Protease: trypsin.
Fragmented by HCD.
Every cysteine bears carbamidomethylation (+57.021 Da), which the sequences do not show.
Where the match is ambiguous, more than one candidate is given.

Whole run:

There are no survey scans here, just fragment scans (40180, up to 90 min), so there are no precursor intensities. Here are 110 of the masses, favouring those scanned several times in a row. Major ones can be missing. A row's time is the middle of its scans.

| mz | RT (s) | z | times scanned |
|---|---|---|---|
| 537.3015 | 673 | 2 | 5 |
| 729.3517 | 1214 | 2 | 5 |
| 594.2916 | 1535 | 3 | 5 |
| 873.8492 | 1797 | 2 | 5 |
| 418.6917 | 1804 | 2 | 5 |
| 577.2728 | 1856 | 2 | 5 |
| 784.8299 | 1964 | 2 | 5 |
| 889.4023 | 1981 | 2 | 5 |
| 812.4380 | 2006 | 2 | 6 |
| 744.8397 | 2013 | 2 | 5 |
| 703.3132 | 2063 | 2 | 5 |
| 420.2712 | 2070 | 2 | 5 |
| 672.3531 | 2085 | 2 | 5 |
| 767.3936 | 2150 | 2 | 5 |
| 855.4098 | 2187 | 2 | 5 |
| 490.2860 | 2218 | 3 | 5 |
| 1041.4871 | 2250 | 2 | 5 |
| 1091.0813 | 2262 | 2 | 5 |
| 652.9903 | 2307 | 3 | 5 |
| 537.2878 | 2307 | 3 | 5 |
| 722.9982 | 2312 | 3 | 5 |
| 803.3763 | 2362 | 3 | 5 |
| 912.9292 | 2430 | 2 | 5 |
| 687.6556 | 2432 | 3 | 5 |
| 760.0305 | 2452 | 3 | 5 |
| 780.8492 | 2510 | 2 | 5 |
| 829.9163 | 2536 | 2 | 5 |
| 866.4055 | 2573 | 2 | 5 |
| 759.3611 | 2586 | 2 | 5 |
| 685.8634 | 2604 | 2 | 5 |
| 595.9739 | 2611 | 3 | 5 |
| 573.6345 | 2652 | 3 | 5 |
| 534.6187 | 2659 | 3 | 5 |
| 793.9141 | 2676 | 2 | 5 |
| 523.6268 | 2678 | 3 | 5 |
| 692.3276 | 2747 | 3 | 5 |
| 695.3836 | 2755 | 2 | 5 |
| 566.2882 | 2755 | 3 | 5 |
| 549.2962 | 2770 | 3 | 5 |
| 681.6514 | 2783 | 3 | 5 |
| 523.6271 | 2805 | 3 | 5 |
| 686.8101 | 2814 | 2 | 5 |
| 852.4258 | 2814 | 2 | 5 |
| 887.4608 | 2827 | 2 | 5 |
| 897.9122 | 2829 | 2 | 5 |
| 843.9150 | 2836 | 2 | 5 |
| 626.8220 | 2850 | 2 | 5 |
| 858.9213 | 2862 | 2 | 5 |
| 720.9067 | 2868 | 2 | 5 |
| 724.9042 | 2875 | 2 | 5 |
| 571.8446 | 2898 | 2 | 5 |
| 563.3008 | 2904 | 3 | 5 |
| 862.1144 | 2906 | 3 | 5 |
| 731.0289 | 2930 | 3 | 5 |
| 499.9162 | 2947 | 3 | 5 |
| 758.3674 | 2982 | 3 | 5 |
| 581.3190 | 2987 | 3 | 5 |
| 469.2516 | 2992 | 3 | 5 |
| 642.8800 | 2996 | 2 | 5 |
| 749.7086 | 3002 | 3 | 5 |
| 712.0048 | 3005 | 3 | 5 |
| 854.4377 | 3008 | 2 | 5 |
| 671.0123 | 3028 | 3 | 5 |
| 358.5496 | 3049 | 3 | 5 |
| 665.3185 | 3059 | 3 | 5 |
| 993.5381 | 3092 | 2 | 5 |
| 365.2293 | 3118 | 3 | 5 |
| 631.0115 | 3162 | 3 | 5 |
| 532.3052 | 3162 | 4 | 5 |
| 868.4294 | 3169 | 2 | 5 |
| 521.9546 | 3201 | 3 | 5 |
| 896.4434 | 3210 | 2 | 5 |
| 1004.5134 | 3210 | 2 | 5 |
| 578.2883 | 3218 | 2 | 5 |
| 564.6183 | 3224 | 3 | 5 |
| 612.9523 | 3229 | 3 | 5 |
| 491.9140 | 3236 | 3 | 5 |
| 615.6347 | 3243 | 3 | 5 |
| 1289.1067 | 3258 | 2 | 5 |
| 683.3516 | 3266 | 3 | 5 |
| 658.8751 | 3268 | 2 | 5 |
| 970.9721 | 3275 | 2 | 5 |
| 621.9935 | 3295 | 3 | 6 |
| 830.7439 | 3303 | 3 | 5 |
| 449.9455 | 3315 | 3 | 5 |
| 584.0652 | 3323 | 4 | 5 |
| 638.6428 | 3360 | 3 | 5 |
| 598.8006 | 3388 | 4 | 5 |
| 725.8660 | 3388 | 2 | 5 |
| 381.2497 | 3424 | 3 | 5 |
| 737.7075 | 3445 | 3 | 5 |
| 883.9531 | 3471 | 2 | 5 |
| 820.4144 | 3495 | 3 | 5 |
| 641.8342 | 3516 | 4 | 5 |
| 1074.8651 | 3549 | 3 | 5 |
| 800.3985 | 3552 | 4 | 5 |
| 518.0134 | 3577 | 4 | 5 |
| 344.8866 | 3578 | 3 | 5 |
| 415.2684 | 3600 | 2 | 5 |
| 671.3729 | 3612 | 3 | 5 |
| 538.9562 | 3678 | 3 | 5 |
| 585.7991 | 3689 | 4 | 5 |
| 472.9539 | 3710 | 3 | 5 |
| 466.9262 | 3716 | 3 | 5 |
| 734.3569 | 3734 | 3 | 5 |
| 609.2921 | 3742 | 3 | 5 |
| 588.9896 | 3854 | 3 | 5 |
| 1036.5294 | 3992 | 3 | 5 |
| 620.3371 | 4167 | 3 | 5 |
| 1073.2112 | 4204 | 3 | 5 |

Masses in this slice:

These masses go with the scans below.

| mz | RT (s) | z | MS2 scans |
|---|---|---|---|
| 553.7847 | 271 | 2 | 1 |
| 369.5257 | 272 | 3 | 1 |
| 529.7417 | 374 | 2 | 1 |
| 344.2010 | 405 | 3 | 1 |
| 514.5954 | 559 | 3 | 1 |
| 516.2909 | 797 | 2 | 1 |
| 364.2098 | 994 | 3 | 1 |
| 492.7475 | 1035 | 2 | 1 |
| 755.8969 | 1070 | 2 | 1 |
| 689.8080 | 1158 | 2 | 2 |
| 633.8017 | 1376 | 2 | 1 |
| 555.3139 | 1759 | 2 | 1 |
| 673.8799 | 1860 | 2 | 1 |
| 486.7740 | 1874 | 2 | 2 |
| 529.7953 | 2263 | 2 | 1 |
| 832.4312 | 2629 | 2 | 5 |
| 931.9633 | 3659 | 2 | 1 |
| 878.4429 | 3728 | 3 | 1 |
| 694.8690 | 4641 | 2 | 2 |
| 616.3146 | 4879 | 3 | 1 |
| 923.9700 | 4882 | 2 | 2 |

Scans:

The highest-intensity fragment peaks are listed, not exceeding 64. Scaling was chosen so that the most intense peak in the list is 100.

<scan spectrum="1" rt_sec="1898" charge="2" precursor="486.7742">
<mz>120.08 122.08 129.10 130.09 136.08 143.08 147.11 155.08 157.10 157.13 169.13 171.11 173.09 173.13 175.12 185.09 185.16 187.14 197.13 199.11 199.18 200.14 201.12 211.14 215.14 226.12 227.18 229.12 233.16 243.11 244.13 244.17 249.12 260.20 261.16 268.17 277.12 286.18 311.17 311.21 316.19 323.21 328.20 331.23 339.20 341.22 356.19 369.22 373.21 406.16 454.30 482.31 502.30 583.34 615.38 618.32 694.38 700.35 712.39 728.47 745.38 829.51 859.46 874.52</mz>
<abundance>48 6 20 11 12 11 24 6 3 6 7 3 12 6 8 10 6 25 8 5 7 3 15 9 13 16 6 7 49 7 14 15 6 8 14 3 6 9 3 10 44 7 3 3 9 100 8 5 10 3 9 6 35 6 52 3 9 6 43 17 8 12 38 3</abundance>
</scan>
Peptide matches:
- IFEELPPK	0.99
Matched peaks: imm F (120.08) | y1-H2O (129.10) | y1-NH3 (130.09) | y1 (147.11) | internal LP (211.14) | a2 (233.16) | y2 (244.17) | internal FE-CO (249.12) | b2 (261.16) | internal FE (277.12) | y3-H2O (323.21) | y3 (341.22) | internal FEE (406.16) | y4 (454.30) | y5 (583.34) | y6-H2O (694.38) | y6 (712.39) | y7 (859.46)

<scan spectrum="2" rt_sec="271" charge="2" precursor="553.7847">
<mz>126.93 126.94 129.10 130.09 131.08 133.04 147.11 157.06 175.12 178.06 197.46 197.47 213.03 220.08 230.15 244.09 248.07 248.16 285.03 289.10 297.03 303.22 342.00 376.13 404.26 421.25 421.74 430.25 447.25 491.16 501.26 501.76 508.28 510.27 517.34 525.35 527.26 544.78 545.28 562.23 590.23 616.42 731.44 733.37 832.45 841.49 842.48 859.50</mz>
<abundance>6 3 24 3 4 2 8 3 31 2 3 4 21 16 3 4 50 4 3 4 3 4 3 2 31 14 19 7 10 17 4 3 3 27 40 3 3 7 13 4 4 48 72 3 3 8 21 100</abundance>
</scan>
Peptide matches:
- SCQDVITKR	0.99
Matched peaks: imm C(cam) (133.04) | y1 (175.12) | a2 (220.08) | internal TK (230.15) | internal QD (244.09) | b2 (248.07) | internal CQ (289.10) | y2 (303.22) | b3 (376.13) | y3 (404.26) | y7-H2O^2 (421.25) | y7-NH3^2 (421.74) | y7^2 (430.25) | b4 (491.16) | y8-H2O^2 (501.26) | y8-NH3^2 (501.76) | y8^2 (510.27) | y4 (517.34) | parent-H2O^2 (544.78) | a5 (562.23) | b5 (590.23) | y5 (616.42) | y6 (731.44) | y7-H2O (841.49) | y7-NH3 (842.48) | y7 (859.50)

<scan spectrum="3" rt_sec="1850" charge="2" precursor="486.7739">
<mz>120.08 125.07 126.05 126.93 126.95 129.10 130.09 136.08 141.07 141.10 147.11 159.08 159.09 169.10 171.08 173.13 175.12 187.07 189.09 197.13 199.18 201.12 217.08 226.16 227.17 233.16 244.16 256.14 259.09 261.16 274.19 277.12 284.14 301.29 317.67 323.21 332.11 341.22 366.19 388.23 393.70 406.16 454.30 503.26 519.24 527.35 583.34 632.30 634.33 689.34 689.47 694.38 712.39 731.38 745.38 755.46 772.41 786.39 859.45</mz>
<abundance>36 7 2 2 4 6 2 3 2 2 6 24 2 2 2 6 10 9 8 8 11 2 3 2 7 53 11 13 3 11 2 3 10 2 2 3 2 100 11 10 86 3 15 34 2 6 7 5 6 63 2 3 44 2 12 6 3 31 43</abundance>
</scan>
Same precursor as scan 1. The peaks in common include that scan's b2, y1, y2, y3, y4, y5, y6 and y7.
Peptide matches:
- IFEELPPK	0.99
Matched peaks: imm F (120.08) | y1-H2O (129.10) | y1-NH3 (130.09) | y1 (147.11) | y2-H2O (226.16) | a2 (233.16) | y2 (244.16) | internal EE (259.09) | b2 (261.16) | internal FE (277.12) | y3-H2O (323.21) | y3 (341.22) | internal FEE (406.16) | y4 (454.30) | b4 (519.24) | y5 (583.34) | y6-H2O (694.38) | y6 (712.39) | y7 (859.45)

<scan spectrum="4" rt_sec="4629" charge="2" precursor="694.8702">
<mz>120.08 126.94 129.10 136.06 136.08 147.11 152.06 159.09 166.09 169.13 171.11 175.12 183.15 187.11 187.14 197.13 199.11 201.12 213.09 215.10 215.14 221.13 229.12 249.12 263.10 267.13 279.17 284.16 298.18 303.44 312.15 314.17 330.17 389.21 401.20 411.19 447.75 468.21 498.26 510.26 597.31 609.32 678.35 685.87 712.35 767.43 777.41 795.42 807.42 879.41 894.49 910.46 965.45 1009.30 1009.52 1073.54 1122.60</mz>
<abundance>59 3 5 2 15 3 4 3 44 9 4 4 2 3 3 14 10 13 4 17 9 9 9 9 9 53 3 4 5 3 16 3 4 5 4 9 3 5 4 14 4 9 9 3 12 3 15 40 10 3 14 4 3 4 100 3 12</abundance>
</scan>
Peptide matches:
- VPTPDVSVVDLTF	0.99
Matched peaks: imm F (120.08) | y1 (166.09) | a2 (169.13) | internal PT-CO (171.11) | internal VS (187.11) | internal LT-CO (187.14) | b2 (197.13) | internal PT (199.11) | internal DL-CO (201.12) | internal PD (213.09) | internal DV (215.10) | internal LT (215.14) | internal DL (229.12) | y2-H2O (249.12) | y2 (267.13) | b3 (298.18) | internal PDV (312.15) | internal VVD (314.17) | internal DLT (330.17) | internal PTPD (411.19) | internal PDVSV (498.26) | b5 (510.26) | b6 (609.32) | b7-H2O (678.35) | parent-H2O^2 (685.87) | a8 (767.43) | b8-H2O (777.41) | b8 (795.42) | b9 (894.49) | b10 (1009.52) | y10-H2O (1073.54) | b11 (1122.60)

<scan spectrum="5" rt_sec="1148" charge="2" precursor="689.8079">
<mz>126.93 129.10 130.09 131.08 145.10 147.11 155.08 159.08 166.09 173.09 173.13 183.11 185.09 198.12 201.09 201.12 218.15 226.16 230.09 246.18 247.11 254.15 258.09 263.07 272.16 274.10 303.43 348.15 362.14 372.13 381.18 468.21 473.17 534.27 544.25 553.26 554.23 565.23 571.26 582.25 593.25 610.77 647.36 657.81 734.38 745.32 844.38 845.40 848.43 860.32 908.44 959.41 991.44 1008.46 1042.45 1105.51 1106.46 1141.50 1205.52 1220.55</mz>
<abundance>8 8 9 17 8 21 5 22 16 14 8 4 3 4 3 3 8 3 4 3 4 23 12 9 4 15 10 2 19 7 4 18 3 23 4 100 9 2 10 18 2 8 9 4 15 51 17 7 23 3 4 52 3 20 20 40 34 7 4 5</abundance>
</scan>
Peptide matches: unassigned

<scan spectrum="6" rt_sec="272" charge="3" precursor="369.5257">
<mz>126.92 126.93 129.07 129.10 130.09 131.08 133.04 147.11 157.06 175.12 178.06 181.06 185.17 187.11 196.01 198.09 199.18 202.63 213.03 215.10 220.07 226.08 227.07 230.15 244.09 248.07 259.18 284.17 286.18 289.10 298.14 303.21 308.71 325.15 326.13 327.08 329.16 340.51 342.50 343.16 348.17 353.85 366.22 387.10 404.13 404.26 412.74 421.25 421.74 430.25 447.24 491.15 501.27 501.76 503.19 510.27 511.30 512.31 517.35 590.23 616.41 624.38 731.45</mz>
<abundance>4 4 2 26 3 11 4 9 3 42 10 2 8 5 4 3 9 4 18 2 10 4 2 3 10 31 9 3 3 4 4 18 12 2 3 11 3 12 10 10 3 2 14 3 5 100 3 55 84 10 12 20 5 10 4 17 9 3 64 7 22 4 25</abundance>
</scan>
The same neutral mass as scan 2, in a different charge state and at about the same time. Shared peaks include scan 2's y1, y2, y3, y4, y5, y6, y7^2 and y8^2.
Peptide matches:
- SCQDVITKR	0.99
Matched peaks: imm C(cam) (133.04) | y1 (175.12) | internal DV-CO (187.11) | y3^2 (202.63) | internal DV (215.10) | a2 (220.07) | internal TK (230.15) | internal QD (244.09) | b2 (248.07) | y4^2 (259.18) | y2-NH3 (286.18) | internal CQ (289.10) | y2 (303.21) | y5^2 (308.71) | y8^3 (340.51) | internal QDV (343.16) | y6^2 (366.22) | internal CQD (404.13) | y3 (404.26) | y7-H2O^2 (421.25) | y7-NH3^2 (421.74) | y7^2 (430.25) | b4 (491.15) | y8-H2O^2 (501.27) | y8-NH3^2 (501.76) | internal CQDV (503.19) | y8^2 (510.27) | y4 (517.35) | b5 (590.23) | y5 (616.41) | y6 (731.45)

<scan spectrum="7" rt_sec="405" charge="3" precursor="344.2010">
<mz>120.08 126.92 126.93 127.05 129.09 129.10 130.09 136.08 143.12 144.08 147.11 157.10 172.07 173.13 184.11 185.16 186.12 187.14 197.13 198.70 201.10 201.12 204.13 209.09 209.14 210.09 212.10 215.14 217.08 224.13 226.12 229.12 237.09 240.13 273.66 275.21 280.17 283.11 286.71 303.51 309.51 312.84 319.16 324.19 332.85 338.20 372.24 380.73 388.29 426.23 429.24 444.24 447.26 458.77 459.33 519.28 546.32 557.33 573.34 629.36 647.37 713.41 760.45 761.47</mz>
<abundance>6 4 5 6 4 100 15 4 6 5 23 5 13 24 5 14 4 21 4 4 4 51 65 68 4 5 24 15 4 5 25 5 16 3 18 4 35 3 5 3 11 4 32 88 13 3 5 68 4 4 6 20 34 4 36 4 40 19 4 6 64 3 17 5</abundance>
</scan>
Peptide matches:
- NGVITVKDGK	0.99
Matched peaks: y1-H2O (129.10) | y1-NH3 (130.09) | a2 (144.08) | y1 (147.11) | internal GV (157.10) | b2 (172.07) | internal TV-CO (173.13) | y2-H2O (186.12) | internal IT-CO (187.14) | internal IT-H2O (197.13) | internal TV (201.12) | y2 (204.13) | internal IT (215.14) | y4^2 (224.13) | y5^2 (273.66) | y3 (319.16) | y6^2 (324.19) | parent-H2O^3 (338.20) | y7^2 (380.73) | y4-H2O (429.24) | internal TVKD (444.24) | y4 (447.26) | y9^2 (458.77) | y5 (546.32) | y6-H2O (629.36) | y6 (647.37) | y7 (760.45)

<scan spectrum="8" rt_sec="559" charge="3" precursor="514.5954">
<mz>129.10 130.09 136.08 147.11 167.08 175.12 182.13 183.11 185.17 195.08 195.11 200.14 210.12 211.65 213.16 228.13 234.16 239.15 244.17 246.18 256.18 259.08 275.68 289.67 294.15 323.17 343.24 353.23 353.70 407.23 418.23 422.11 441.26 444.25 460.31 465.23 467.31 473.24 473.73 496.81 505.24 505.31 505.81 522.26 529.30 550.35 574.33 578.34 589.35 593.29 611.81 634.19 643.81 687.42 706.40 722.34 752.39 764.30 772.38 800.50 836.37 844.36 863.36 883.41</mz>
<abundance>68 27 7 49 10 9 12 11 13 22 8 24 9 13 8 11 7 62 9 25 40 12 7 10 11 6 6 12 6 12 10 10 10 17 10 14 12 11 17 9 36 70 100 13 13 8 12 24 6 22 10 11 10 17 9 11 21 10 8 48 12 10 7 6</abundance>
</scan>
Peptide matches:
- VRPPQQNEADLM[+15.9949]K	0.99
Matched peaks: y1-H2O (129.10) | y1-NH3 (130.09) | y1 (147.11) | b2-NH3 (239.15) | b2 (256.18) | b5^2 (289.67) | y2 (294.15) | internal PPQ (323.17) | y3-CH4SO (343.24) | b3 (353.23) | b6^2 (353.70) | y3 (407.23) | y4-NH3 (505.24) | y4 (522.26) | y5-CH4SO (529.30) | a5 (550.35) | b5 (578.34) | y5 (593.29) | y11-CH4SO^2 (611.81) | y11^2 (643.81) | b6 (706.40) | y6 (722.34) | y7-CH4SO (772.38) | y7 (836.37)

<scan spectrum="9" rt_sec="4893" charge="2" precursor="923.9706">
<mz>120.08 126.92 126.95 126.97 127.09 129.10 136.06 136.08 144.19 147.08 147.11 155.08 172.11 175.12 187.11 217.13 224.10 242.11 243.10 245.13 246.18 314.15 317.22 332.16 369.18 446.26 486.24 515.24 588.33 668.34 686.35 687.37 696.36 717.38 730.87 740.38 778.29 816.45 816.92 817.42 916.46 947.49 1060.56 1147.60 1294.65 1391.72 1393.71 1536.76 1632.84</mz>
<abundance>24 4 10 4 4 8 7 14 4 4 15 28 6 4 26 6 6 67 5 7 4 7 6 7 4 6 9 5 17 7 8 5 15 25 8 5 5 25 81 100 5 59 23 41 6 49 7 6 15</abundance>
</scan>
Peptide matches:
- DVPGSPFSIMVEAAEAVK	0.99
Matched peaks: imm F (120.08) | internal PG-CO (127.09) | y1-H2O (129.10) | y1 (147.11) | internal PG (155.08) | a2 (187.11) | internal PF-CO (217.13) | internal PGS-H2O (224.10) | internal PGS (242.11) | internal PF (245.13) | y2 (246.18) | internal SPF-H2O (314.15) | y3 (317.22) | internal SPF (332.16) | b4 (369.18) | y4 (446.26) | internal PGSPF (486.24) | y6 (588.33) | y13-H2O^2 (687.37) | y13^2 (696.36) | y7 (717.38) | y14-H2O^2 (730.87) | y8 (816.45) | y16^2 (816.92) | y16^2 M+1 (817.42) | y9 (947.49) | y10 (1060.56) | y11 (1147.60) | y12 (1294.65) | y13 (1391.72) | y16 (1632.84)

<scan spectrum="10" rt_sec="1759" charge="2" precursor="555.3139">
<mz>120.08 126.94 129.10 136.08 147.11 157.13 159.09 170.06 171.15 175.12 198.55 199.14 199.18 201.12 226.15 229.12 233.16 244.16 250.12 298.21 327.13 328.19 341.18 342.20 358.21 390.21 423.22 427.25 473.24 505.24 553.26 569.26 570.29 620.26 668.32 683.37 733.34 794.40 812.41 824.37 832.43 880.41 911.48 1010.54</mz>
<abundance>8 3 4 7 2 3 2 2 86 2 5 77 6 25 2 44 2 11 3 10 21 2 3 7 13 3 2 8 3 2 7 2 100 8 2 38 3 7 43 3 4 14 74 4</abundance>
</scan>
Peptide matches:
- VVVEIPDNPK	0.99
Matched peaks: y1-H2O (129.10) | y1 (147.11) | a2 (171.15) | b2 (199.14) | y2-H2O (226.15) | y2 (244.16) | b3 (298.21) | internal PDN (327.13) | internal VVE (328.19) | y3-NH3 (341.18) | internal VEI (342.20) | y3 (358.21) | b4 (427.25) | y4 (473.24) | y5-NH3 (553.26) | y5 (570.29) | y6 (683.37) | y7-H2O (794.40) | y7 (812.41) | y8 (911.48)
Probably co-isolated: VEFLDDTNR, 2+, precursor 554.77. Ions: y1 (175.12) | b2 (229.12) | y3 (390.21) | y4 (505.24) | y5 (620.26) | y6 (733.34) | y7 (880.41)

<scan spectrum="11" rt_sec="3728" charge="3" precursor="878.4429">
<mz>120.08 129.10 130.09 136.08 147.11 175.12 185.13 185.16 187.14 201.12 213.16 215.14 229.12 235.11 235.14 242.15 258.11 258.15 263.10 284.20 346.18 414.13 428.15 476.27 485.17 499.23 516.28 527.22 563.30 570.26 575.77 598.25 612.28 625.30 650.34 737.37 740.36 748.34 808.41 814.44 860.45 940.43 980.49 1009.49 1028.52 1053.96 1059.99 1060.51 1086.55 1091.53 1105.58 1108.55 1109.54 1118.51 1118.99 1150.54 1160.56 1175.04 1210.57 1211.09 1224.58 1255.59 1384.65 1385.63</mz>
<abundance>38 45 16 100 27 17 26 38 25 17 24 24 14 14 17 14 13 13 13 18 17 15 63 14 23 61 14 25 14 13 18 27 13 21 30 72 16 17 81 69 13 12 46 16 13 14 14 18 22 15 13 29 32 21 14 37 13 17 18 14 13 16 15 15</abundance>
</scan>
Peptide matches:
- VLTSLTGDLAGKYYPLTGM[+15.9949]TEETR via the M+1 peak	0.45
- none of these	0.55
Matched peaks: imm Y (136.08) | y1 (175.12) | a2 (185.16) | b2 (213.16) | y10^2 (575.77) | y18^2 (1009.49) | y19^2 (1059.99) | y10-CH4SO (1086.55) | y10 (1150.54) | y22^2 (1210.57)

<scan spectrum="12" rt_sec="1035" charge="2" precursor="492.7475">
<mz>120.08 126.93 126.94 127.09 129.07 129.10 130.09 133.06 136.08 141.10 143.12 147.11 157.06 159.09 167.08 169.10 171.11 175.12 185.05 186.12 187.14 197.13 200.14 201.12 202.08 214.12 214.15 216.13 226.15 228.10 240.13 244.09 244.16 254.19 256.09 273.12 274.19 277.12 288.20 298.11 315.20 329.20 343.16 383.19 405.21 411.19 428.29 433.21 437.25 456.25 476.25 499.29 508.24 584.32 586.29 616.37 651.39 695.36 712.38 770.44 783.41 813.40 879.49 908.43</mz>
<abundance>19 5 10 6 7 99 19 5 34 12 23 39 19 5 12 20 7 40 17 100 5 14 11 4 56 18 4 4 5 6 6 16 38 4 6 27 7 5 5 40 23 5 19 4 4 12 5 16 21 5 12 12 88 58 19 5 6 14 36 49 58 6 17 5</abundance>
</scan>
Peptide matches:
- SNAQFYVR	0.99
Matched peaks: imm F (120.08) | imm Y (136.08) | y1 (175.12) | b2-NH3 (185.05) | b2 (202.08) | b3-NH3 (256.09) | b3 (273.12) | y2 (274.19) | y3 (437.25) | y4 (584.32) | y5 (712.38) | y6 (783.41)

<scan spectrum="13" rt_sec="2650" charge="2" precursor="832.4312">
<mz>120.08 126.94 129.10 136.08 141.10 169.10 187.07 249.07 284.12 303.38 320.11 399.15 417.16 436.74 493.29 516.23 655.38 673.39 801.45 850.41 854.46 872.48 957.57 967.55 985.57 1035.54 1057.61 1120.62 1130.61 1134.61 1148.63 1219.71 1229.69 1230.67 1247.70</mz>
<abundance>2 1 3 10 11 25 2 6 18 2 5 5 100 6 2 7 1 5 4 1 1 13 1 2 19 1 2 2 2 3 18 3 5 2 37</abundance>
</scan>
Peptide matches:
- KGSITSVQAIYVPADD	0.99
Matched peaks: imm Y (136.08) | b2-NH3 (169.10) | internal AD (187.07) | y2 (249.07) | internal PAD (284.12) | y3 (320.11) | y4-H2O (399.15) | y4 (417.16) | b9^2 (436.74) | b10^2 (493.29) | y5 (516.23) | b7-H2O (655.38) | b7 (673.39) | b8 (801.45) | b9 (872.48) | a10 (957.57) | b10-H2O (967.55) | b10 (985.57) | b11-H2O (1130.61) | b11 (1148.63) | a12 (1219.71) | b12-H2O (1229.69) | b12-NH3 (1230.67) | b12 (1247.70)

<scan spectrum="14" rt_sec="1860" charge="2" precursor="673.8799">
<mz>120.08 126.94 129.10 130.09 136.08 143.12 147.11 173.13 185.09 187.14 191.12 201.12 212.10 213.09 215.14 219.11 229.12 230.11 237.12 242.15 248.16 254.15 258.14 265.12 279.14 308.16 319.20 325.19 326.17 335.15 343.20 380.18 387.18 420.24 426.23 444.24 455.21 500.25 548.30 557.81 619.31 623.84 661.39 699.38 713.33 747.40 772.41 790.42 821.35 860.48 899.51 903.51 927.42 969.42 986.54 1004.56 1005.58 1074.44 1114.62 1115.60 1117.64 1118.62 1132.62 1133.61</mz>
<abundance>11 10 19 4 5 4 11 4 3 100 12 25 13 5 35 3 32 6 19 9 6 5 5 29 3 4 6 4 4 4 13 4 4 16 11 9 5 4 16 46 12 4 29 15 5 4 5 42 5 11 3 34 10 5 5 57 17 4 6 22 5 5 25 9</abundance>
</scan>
Peptide matches:
- TLQTLELQTATK	0.99
Matched peaks: y1-H2O (129.10) | y1-NH3 (130.09) | y1 (147.11) | a2 (187.14) | internal QT-H2O (212.10) | b2 (215.14) | internal QT (230.11) | internal LQ (242.15) | y2 (248.16) | y3 (319.20) | b3-H2O (325.19) | b3-NH3 (326.17) | b3 (343.20) | y4 (420.24) | b4-H2O (426.23) | b4 (444.24) | y5 (548.30) | y10-H2O^2 (557.81) | y6 (661.39) | y7-H2O (772.41) | y7 (790.42) | y8 (903.51) | y9-H2O (986.54) | y9 (1004.56) | y10-H2O (1114.62) | y10-NH3 (1115.60) | y10 (1132.62)

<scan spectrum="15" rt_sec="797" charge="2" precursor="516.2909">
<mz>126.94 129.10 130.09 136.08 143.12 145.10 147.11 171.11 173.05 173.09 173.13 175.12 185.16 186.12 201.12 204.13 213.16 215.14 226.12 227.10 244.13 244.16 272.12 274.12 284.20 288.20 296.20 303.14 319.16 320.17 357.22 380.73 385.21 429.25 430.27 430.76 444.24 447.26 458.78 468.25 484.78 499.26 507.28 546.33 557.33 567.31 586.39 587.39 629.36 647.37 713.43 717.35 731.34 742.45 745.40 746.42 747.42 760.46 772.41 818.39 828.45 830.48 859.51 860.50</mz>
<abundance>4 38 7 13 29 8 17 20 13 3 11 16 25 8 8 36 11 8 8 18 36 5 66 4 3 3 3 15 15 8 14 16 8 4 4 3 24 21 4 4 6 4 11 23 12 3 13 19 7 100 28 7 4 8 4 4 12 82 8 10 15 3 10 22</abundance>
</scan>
Relative to scan 7, this peptide measures about 0.99 Da heavier. Shared peaks include scan 7's y2, y3, y4, y5, y6, y7, y7^2 and y9^2. Shifted by that mass: scan 7's b2 to 173.05.
Peptide matches:
- N[+0.9840]GVITVKDGK	0.99
Matched peaks: y1-H2O (129.10) | y1-NH3 (130.09) | y1 (147.11) | b2 (173.05) | internal TV-CO (173.13) | internal VI-CO (185.16) | y2-H2O (186.12) | internal TV (201.12) | y2 (204.13) | internal VI (213.16) | internal IT (215.14) | a3 (244.13) | b3 (272.12) | y3 (319.16) | b7^2 (357.22) | y7^2 (380.73) | b4 (385.21) | y4-H2O (429.25) | y8^2 (430.27) | internal TVKD (444.24) | y4 (447.26) | y9^2 (458.78) | b5-H2O (468.25) | parent-H2O^2 (507.28) | y5 (546.33) | b6-H2O (567.31) | y6-H2O (629.36) | y6 (647.37) | y7-H2O (742.45) | y7 (760.46) | b8 (828.45) | y8 (859.51)

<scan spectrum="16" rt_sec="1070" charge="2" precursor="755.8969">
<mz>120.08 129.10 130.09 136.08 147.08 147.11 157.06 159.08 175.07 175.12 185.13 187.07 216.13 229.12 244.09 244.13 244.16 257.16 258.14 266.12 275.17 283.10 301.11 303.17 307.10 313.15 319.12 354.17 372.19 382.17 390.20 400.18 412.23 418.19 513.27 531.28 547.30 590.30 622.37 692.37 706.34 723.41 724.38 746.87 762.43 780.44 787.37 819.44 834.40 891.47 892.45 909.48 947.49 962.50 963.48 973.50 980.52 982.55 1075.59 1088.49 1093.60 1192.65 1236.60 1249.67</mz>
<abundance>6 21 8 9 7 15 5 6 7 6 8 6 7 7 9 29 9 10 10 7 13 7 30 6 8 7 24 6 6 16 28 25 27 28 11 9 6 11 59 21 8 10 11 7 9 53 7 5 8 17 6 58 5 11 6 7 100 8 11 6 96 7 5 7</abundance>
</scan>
Peptide matches:
- SSSGVLAEGTPLHQK	0.99
Matched peaks: y1-H2O (129.10) | y1-NH3 (130.09) | a2 (147.08) | y1 (147.11) | b2-H2O (157.06) | internal GT (159.08) | b2 (175.07) | internal LA (185.13) | internal EG (187.07) | b3-H2O (244.09) | internal SGV (244.13) | y2-H2O (257.16) | y2-NH3 (258.14) | internal HQ (266.12) | y2 (275.17) | b4-H2O (301.11) | b4 (319.12) | a5 (390.20) | b5-H2O (400.18) | y3 (412.23) | b5 (418.19) | b6-H2O (513.27) | b6 (531.28) | y10^2 (547.30) | y5 (622.37) | y6 (723.41) | y7-H2O (762.43) | y7 (780.44) | y8-H2O (891.47) | y8-NH3 (892.45) | y8 (909.48) | y9-H2O (962.50) | y9-NH3 (963.48) | y9 (980.52) | y10-H2O (1075.59) | y10 (1093.60) | y11 (1192.65) | b13 (1236.60)

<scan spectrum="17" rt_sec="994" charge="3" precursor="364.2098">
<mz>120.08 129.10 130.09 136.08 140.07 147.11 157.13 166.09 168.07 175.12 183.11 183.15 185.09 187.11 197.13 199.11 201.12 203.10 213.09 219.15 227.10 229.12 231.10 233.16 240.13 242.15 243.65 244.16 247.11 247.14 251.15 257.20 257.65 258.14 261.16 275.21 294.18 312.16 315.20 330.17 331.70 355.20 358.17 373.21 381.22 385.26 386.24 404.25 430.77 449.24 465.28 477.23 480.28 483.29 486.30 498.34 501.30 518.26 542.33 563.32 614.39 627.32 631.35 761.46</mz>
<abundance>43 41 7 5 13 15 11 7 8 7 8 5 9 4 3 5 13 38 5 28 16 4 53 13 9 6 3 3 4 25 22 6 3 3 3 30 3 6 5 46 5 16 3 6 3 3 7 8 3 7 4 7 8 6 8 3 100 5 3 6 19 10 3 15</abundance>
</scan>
Peptide matches:
- TEVFIPEKK	0.99
Matched peaks: imm F (120.08) | y1-H2O (129.10) | y1-NH3 (130.09) | y1 (147.11) | internal PE-CO (199.11) | internal EV-CO (201.12) | a2 (203.10) | b2-H2O (213.09) | internal VF-CO (219.15) | internal PE (227.10) | internal EV (229.12) | b2 (231.10) | internal FI-CO (233.16) | internal EK-H2O (240.13) | y4-H2O^2 (242.15) | internal VF (247.14) | y4^2 (251.15) | y2-H2O (257.20) | internal EK (258.14) | internal FI (261.16) | y2 (275.21) | b3-H2O (312.16) | b3 (330.17) | internal PEK (355.20) | y3-H2O (386.24) | y3 (404.25) | y7^2 (430.77) | a4 (449.24) | b4 (477.23) | y4-H2O (483.29) | y4 (501.30) | y5 (614.39) | y6 (761.46)

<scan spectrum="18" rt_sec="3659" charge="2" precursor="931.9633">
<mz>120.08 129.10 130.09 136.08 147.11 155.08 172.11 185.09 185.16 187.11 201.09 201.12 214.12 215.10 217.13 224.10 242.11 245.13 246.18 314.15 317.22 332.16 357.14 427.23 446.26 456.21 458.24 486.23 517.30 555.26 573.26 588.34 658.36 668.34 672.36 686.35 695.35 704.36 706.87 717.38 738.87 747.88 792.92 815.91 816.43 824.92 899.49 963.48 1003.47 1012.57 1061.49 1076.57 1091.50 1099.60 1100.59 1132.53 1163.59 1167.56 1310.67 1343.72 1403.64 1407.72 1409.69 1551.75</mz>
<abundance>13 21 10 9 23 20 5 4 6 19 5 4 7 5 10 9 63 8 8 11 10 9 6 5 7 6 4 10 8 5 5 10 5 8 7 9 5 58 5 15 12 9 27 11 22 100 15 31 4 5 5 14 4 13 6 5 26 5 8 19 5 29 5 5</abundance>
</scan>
Relative to scan 9, this peptide measures about 15.99 Da heavier. Shared peaks include that scan's y1, y2, y3, y4, y6 and y7. Moved by the same mass, divided by the ion's charge: that scan's y9 to 963.48, y10 to 1076.57, y11 to 1163.59, y13 to 1407.72, y13^2 to 704.36.
Peptide matches:
- DVPGSPFSIM[+15.9949]VEAAEAVK	0.99
Matched peaks: imm F (120.08) | y1-H2O (129.10) | y1-NH3 (130.09) | y1 (147.11) | internal PG (155.08) | internal SP (185.09) | a2 (187.11) | internal EA (201.09) | internal SI (201.12) | b2 (215.10) | internal PF-CO (217.13) | internal PGS-H2O (224.10) | internal PGS (242.11) | internal PF (245.13) | y2 (246.18) | internal SPF-H2O (314.15) | y3 (317.22) | internal SPF (332.16) | y4 (446.26) | b5 (456.21) | internal PGSPF (486.23) | y5 (517.30) | internal PGSPFS (573.26) | y6 (588.34) | y13-CH4SO^2 (672.36) | y13-H2O^2 (695.35) | y13^2 (704.36) | y7 (717.38) | y14-H2O^2 (738.87) | y14^2 (747.88) | y16-CH4SO^2 (792.92) | y16-H2O^2 (815.91) | y16^2 (824.92) | y9-CH4SO (899.49) | y9 (963.48) | y10-CH4SO (1012.57) | y10 (1076.57) | y11-CH4SO (1099.60) | y11 (1163.59) | y12 (1310.67) | y13-CH4SO (1343.72) | y13 (1407.72)

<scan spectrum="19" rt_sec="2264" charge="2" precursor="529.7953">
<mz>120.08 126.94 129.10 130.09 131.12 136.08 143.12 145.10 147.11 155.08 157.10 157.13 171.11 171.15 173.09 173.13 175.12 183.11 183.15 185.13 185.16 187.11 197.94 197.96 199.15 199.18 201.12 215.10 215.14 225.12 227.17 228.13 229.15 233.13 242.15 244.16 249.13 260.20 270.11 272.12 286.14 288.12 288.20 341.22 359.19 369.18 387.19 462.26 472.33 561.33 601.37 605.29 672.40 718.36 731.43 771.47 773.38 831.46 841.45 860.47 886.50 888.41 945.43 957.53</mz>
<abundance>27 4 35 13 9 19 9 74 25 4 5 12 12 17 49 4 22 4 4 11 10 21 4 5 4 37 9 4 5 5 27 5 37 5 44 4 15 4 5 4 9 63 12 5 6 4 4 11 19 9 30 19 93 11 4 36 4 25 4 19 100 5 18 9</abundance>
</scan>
Peptide matches:
- TADVAEALLR	0.99
Matched peaks: internal VA-CO (143.12) | a2 (145.10) | b2-H2O (155.08) | internal AL-CO (157.13) | internal VA (171.11) | b2 (173.09) | y1 (175.12) | internal AL (185.13) | internal DV-CO (187.11) | internal LL-CO (199.18) | internal DV (215.10) | internal LL (227.17) | b3-H2O (270.11) | internal AEA (272.12) | internal ADV (286.14) | b3 (288.12) | a4 (359.19) | b4-H2O (369.18) | b4 (387.19) | y4 (472.33) | y5 (601.37) | y6 (672.40) | y7 (771.47) | y8 (886.50) | y9 (957.53)

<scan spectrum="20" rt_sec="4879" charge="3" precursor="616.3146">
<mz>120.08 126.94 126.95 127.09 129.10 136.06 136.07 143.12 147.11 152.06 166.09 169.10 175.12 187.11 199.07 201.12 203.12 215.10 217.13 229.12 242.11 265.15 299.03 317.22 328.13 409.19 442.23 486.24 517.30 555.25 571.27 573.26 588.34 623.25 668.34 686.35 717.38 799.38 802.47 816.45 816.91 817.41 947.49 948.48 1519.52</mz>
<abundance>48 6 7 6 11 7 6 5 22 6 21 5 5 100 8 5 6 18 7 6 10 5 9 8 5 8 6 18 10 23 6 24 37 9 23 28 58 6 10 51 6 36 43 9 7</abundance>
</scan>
The same neutral mass as scan 9, in a different charge state and at about the same time. The peaks in common include that scan's y1, y3, y6, y7, y8, y9 and y16^2.
Peptide matches:
- DVPGSPFSIMVEAAEAVK	0.90
Matched peaks: imm F (120.08) | y1-H2O (129.10) | y1 (147.11) | a2 (187.11) | internal SI (201.12) | b2 (215.10) | internal VE (229.12) | internal PGS (242.11) | y3 (317.22) | internal PGSPF (486.24) | y5 (517.30) | internal PGSPFS (573.26) | y6 (588.34) | y7 (717.38) | y8 (816.45) | y16^2 (816.91) | y9 (947.49)

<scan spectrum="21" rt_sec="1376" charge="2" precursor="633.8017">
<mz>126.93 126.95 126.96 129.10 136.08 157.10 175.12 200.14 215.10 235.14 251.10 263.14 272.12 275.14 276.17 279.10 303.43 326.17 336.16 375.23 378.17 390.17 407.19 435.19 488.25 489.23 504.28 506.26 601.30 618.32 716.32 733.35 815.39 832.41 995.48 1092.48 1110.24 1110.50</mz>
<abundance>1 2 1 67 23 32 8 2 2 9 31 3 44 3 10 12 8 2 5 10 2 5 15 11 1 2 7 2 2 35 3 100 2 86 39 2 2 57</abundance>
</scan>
Peptide matches:
- GVDYVDNEVTR	0.99
Matched peaks: a2 (129.10) | imm Y (136.08) | b2 (157.10) | y1 (175.12) | internal VD (215.10) | internal YV-CO (235.14) | internal DY-CO (251.10) | internal YV (263.14) | b3 (272.12) | y2 (276.17) | internal DY (279.10) | y3 (375.23) | internal VDY (378.17) | a4 (407.19) | b4 (435.19) | y8-H2O^2 (489.23) | y4 (504.28) | y5 (618.32) | y6-NH3 (716.32) | y6 (733.35) | y7-NH3 (815.39) | y7 (832.41) | y8 (995.48) | b10 (1092.48) | y9 (1110.50)

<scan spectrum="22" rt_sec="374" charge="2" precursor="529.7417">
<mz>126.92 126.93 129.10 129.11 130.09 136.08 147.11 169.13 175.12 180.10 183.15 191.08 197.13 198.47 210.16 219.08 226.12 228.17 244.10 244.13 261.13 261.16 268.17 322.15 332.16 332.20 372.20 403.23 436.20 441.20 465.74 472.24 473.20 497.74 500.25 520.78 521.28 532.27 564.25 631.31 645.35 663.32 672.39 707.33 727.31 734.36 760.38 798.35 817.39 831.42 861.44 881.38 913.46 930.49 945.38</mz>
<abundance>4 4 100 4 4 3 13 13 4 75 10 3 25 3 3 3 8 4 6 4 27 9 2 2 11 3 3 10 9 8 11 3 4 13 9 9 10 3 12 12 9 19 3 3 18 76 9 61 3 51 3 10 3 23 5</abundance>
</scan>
Peptide matches:
- LM[+15.9949]AYQNM[+15.9949]R	0.99
Matched peaks: imm R (129.11) | imm Y (136.08) | y1 (175.12) | b2-CH4SO (197.13) | b2 (261.13) | b3-CH4SO (268.17) | y2 (322.15) | b3 (332.16) | y3-CH4SO (372.20) | y3 (436.20) | y7-CH4SO^2 (441.20) | y7^2 (473.20) | y4 (564.25) | y5-CH4SO (663.32) | y5 (727.31) | y6-CH4SO (734.36) | y6 (798.35) | y7-CH4SO (881.38) | y7 (945.38)

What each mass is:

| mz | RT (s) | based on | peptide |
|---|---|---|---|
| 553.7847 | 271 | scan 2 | SCQDVITKR |
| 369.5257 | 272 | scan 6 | SCQDVITKR |
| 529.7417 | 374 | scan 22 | LM[+15.9949]AYQNM[+15.9949]R |
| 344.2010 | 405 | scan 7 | NGVITVKDGK |
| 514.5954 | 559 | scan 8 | VRPPQQNEADLM[+15.9949]K |
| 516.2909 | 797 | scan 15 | N[+0.9840]GVITVKDGK |
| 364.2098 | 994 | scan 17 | TEVFIPEKK |
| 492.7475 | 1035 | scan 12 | SNAQFYVR |
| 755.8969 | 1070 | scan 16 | SSSGVLAEGTPLHQK |
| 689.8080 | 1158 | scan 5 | unknown |
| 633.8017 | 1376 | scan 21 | GVDYVDNEVTR |
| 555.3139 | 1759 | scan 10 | VVVEIPDNPK |
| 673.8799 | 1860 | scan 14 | TLQTLELQTATK |
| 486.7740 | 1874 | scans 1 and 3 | IFEELPPK |
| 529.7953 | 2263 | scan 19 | TADVAEALLR |
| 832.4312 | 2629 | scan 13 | KGSITSVQAIYVPADD |
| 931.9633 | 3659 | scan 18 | DVPGSPFSIM[+15.9949]VEAAEAVK |
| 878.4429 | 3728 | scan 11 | VLTSLTGDLAGKYYPLTGM[+15.9949]TEETR via the M+1 peak (only a guess) |
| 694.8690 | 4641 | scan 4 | VPTPDVSVVDLTF |
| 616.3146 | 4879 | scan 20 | DVPGSPFSIMVEAAEAVK |
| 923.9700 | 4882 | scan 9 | DVPGSPFSIMVEAAEAVK |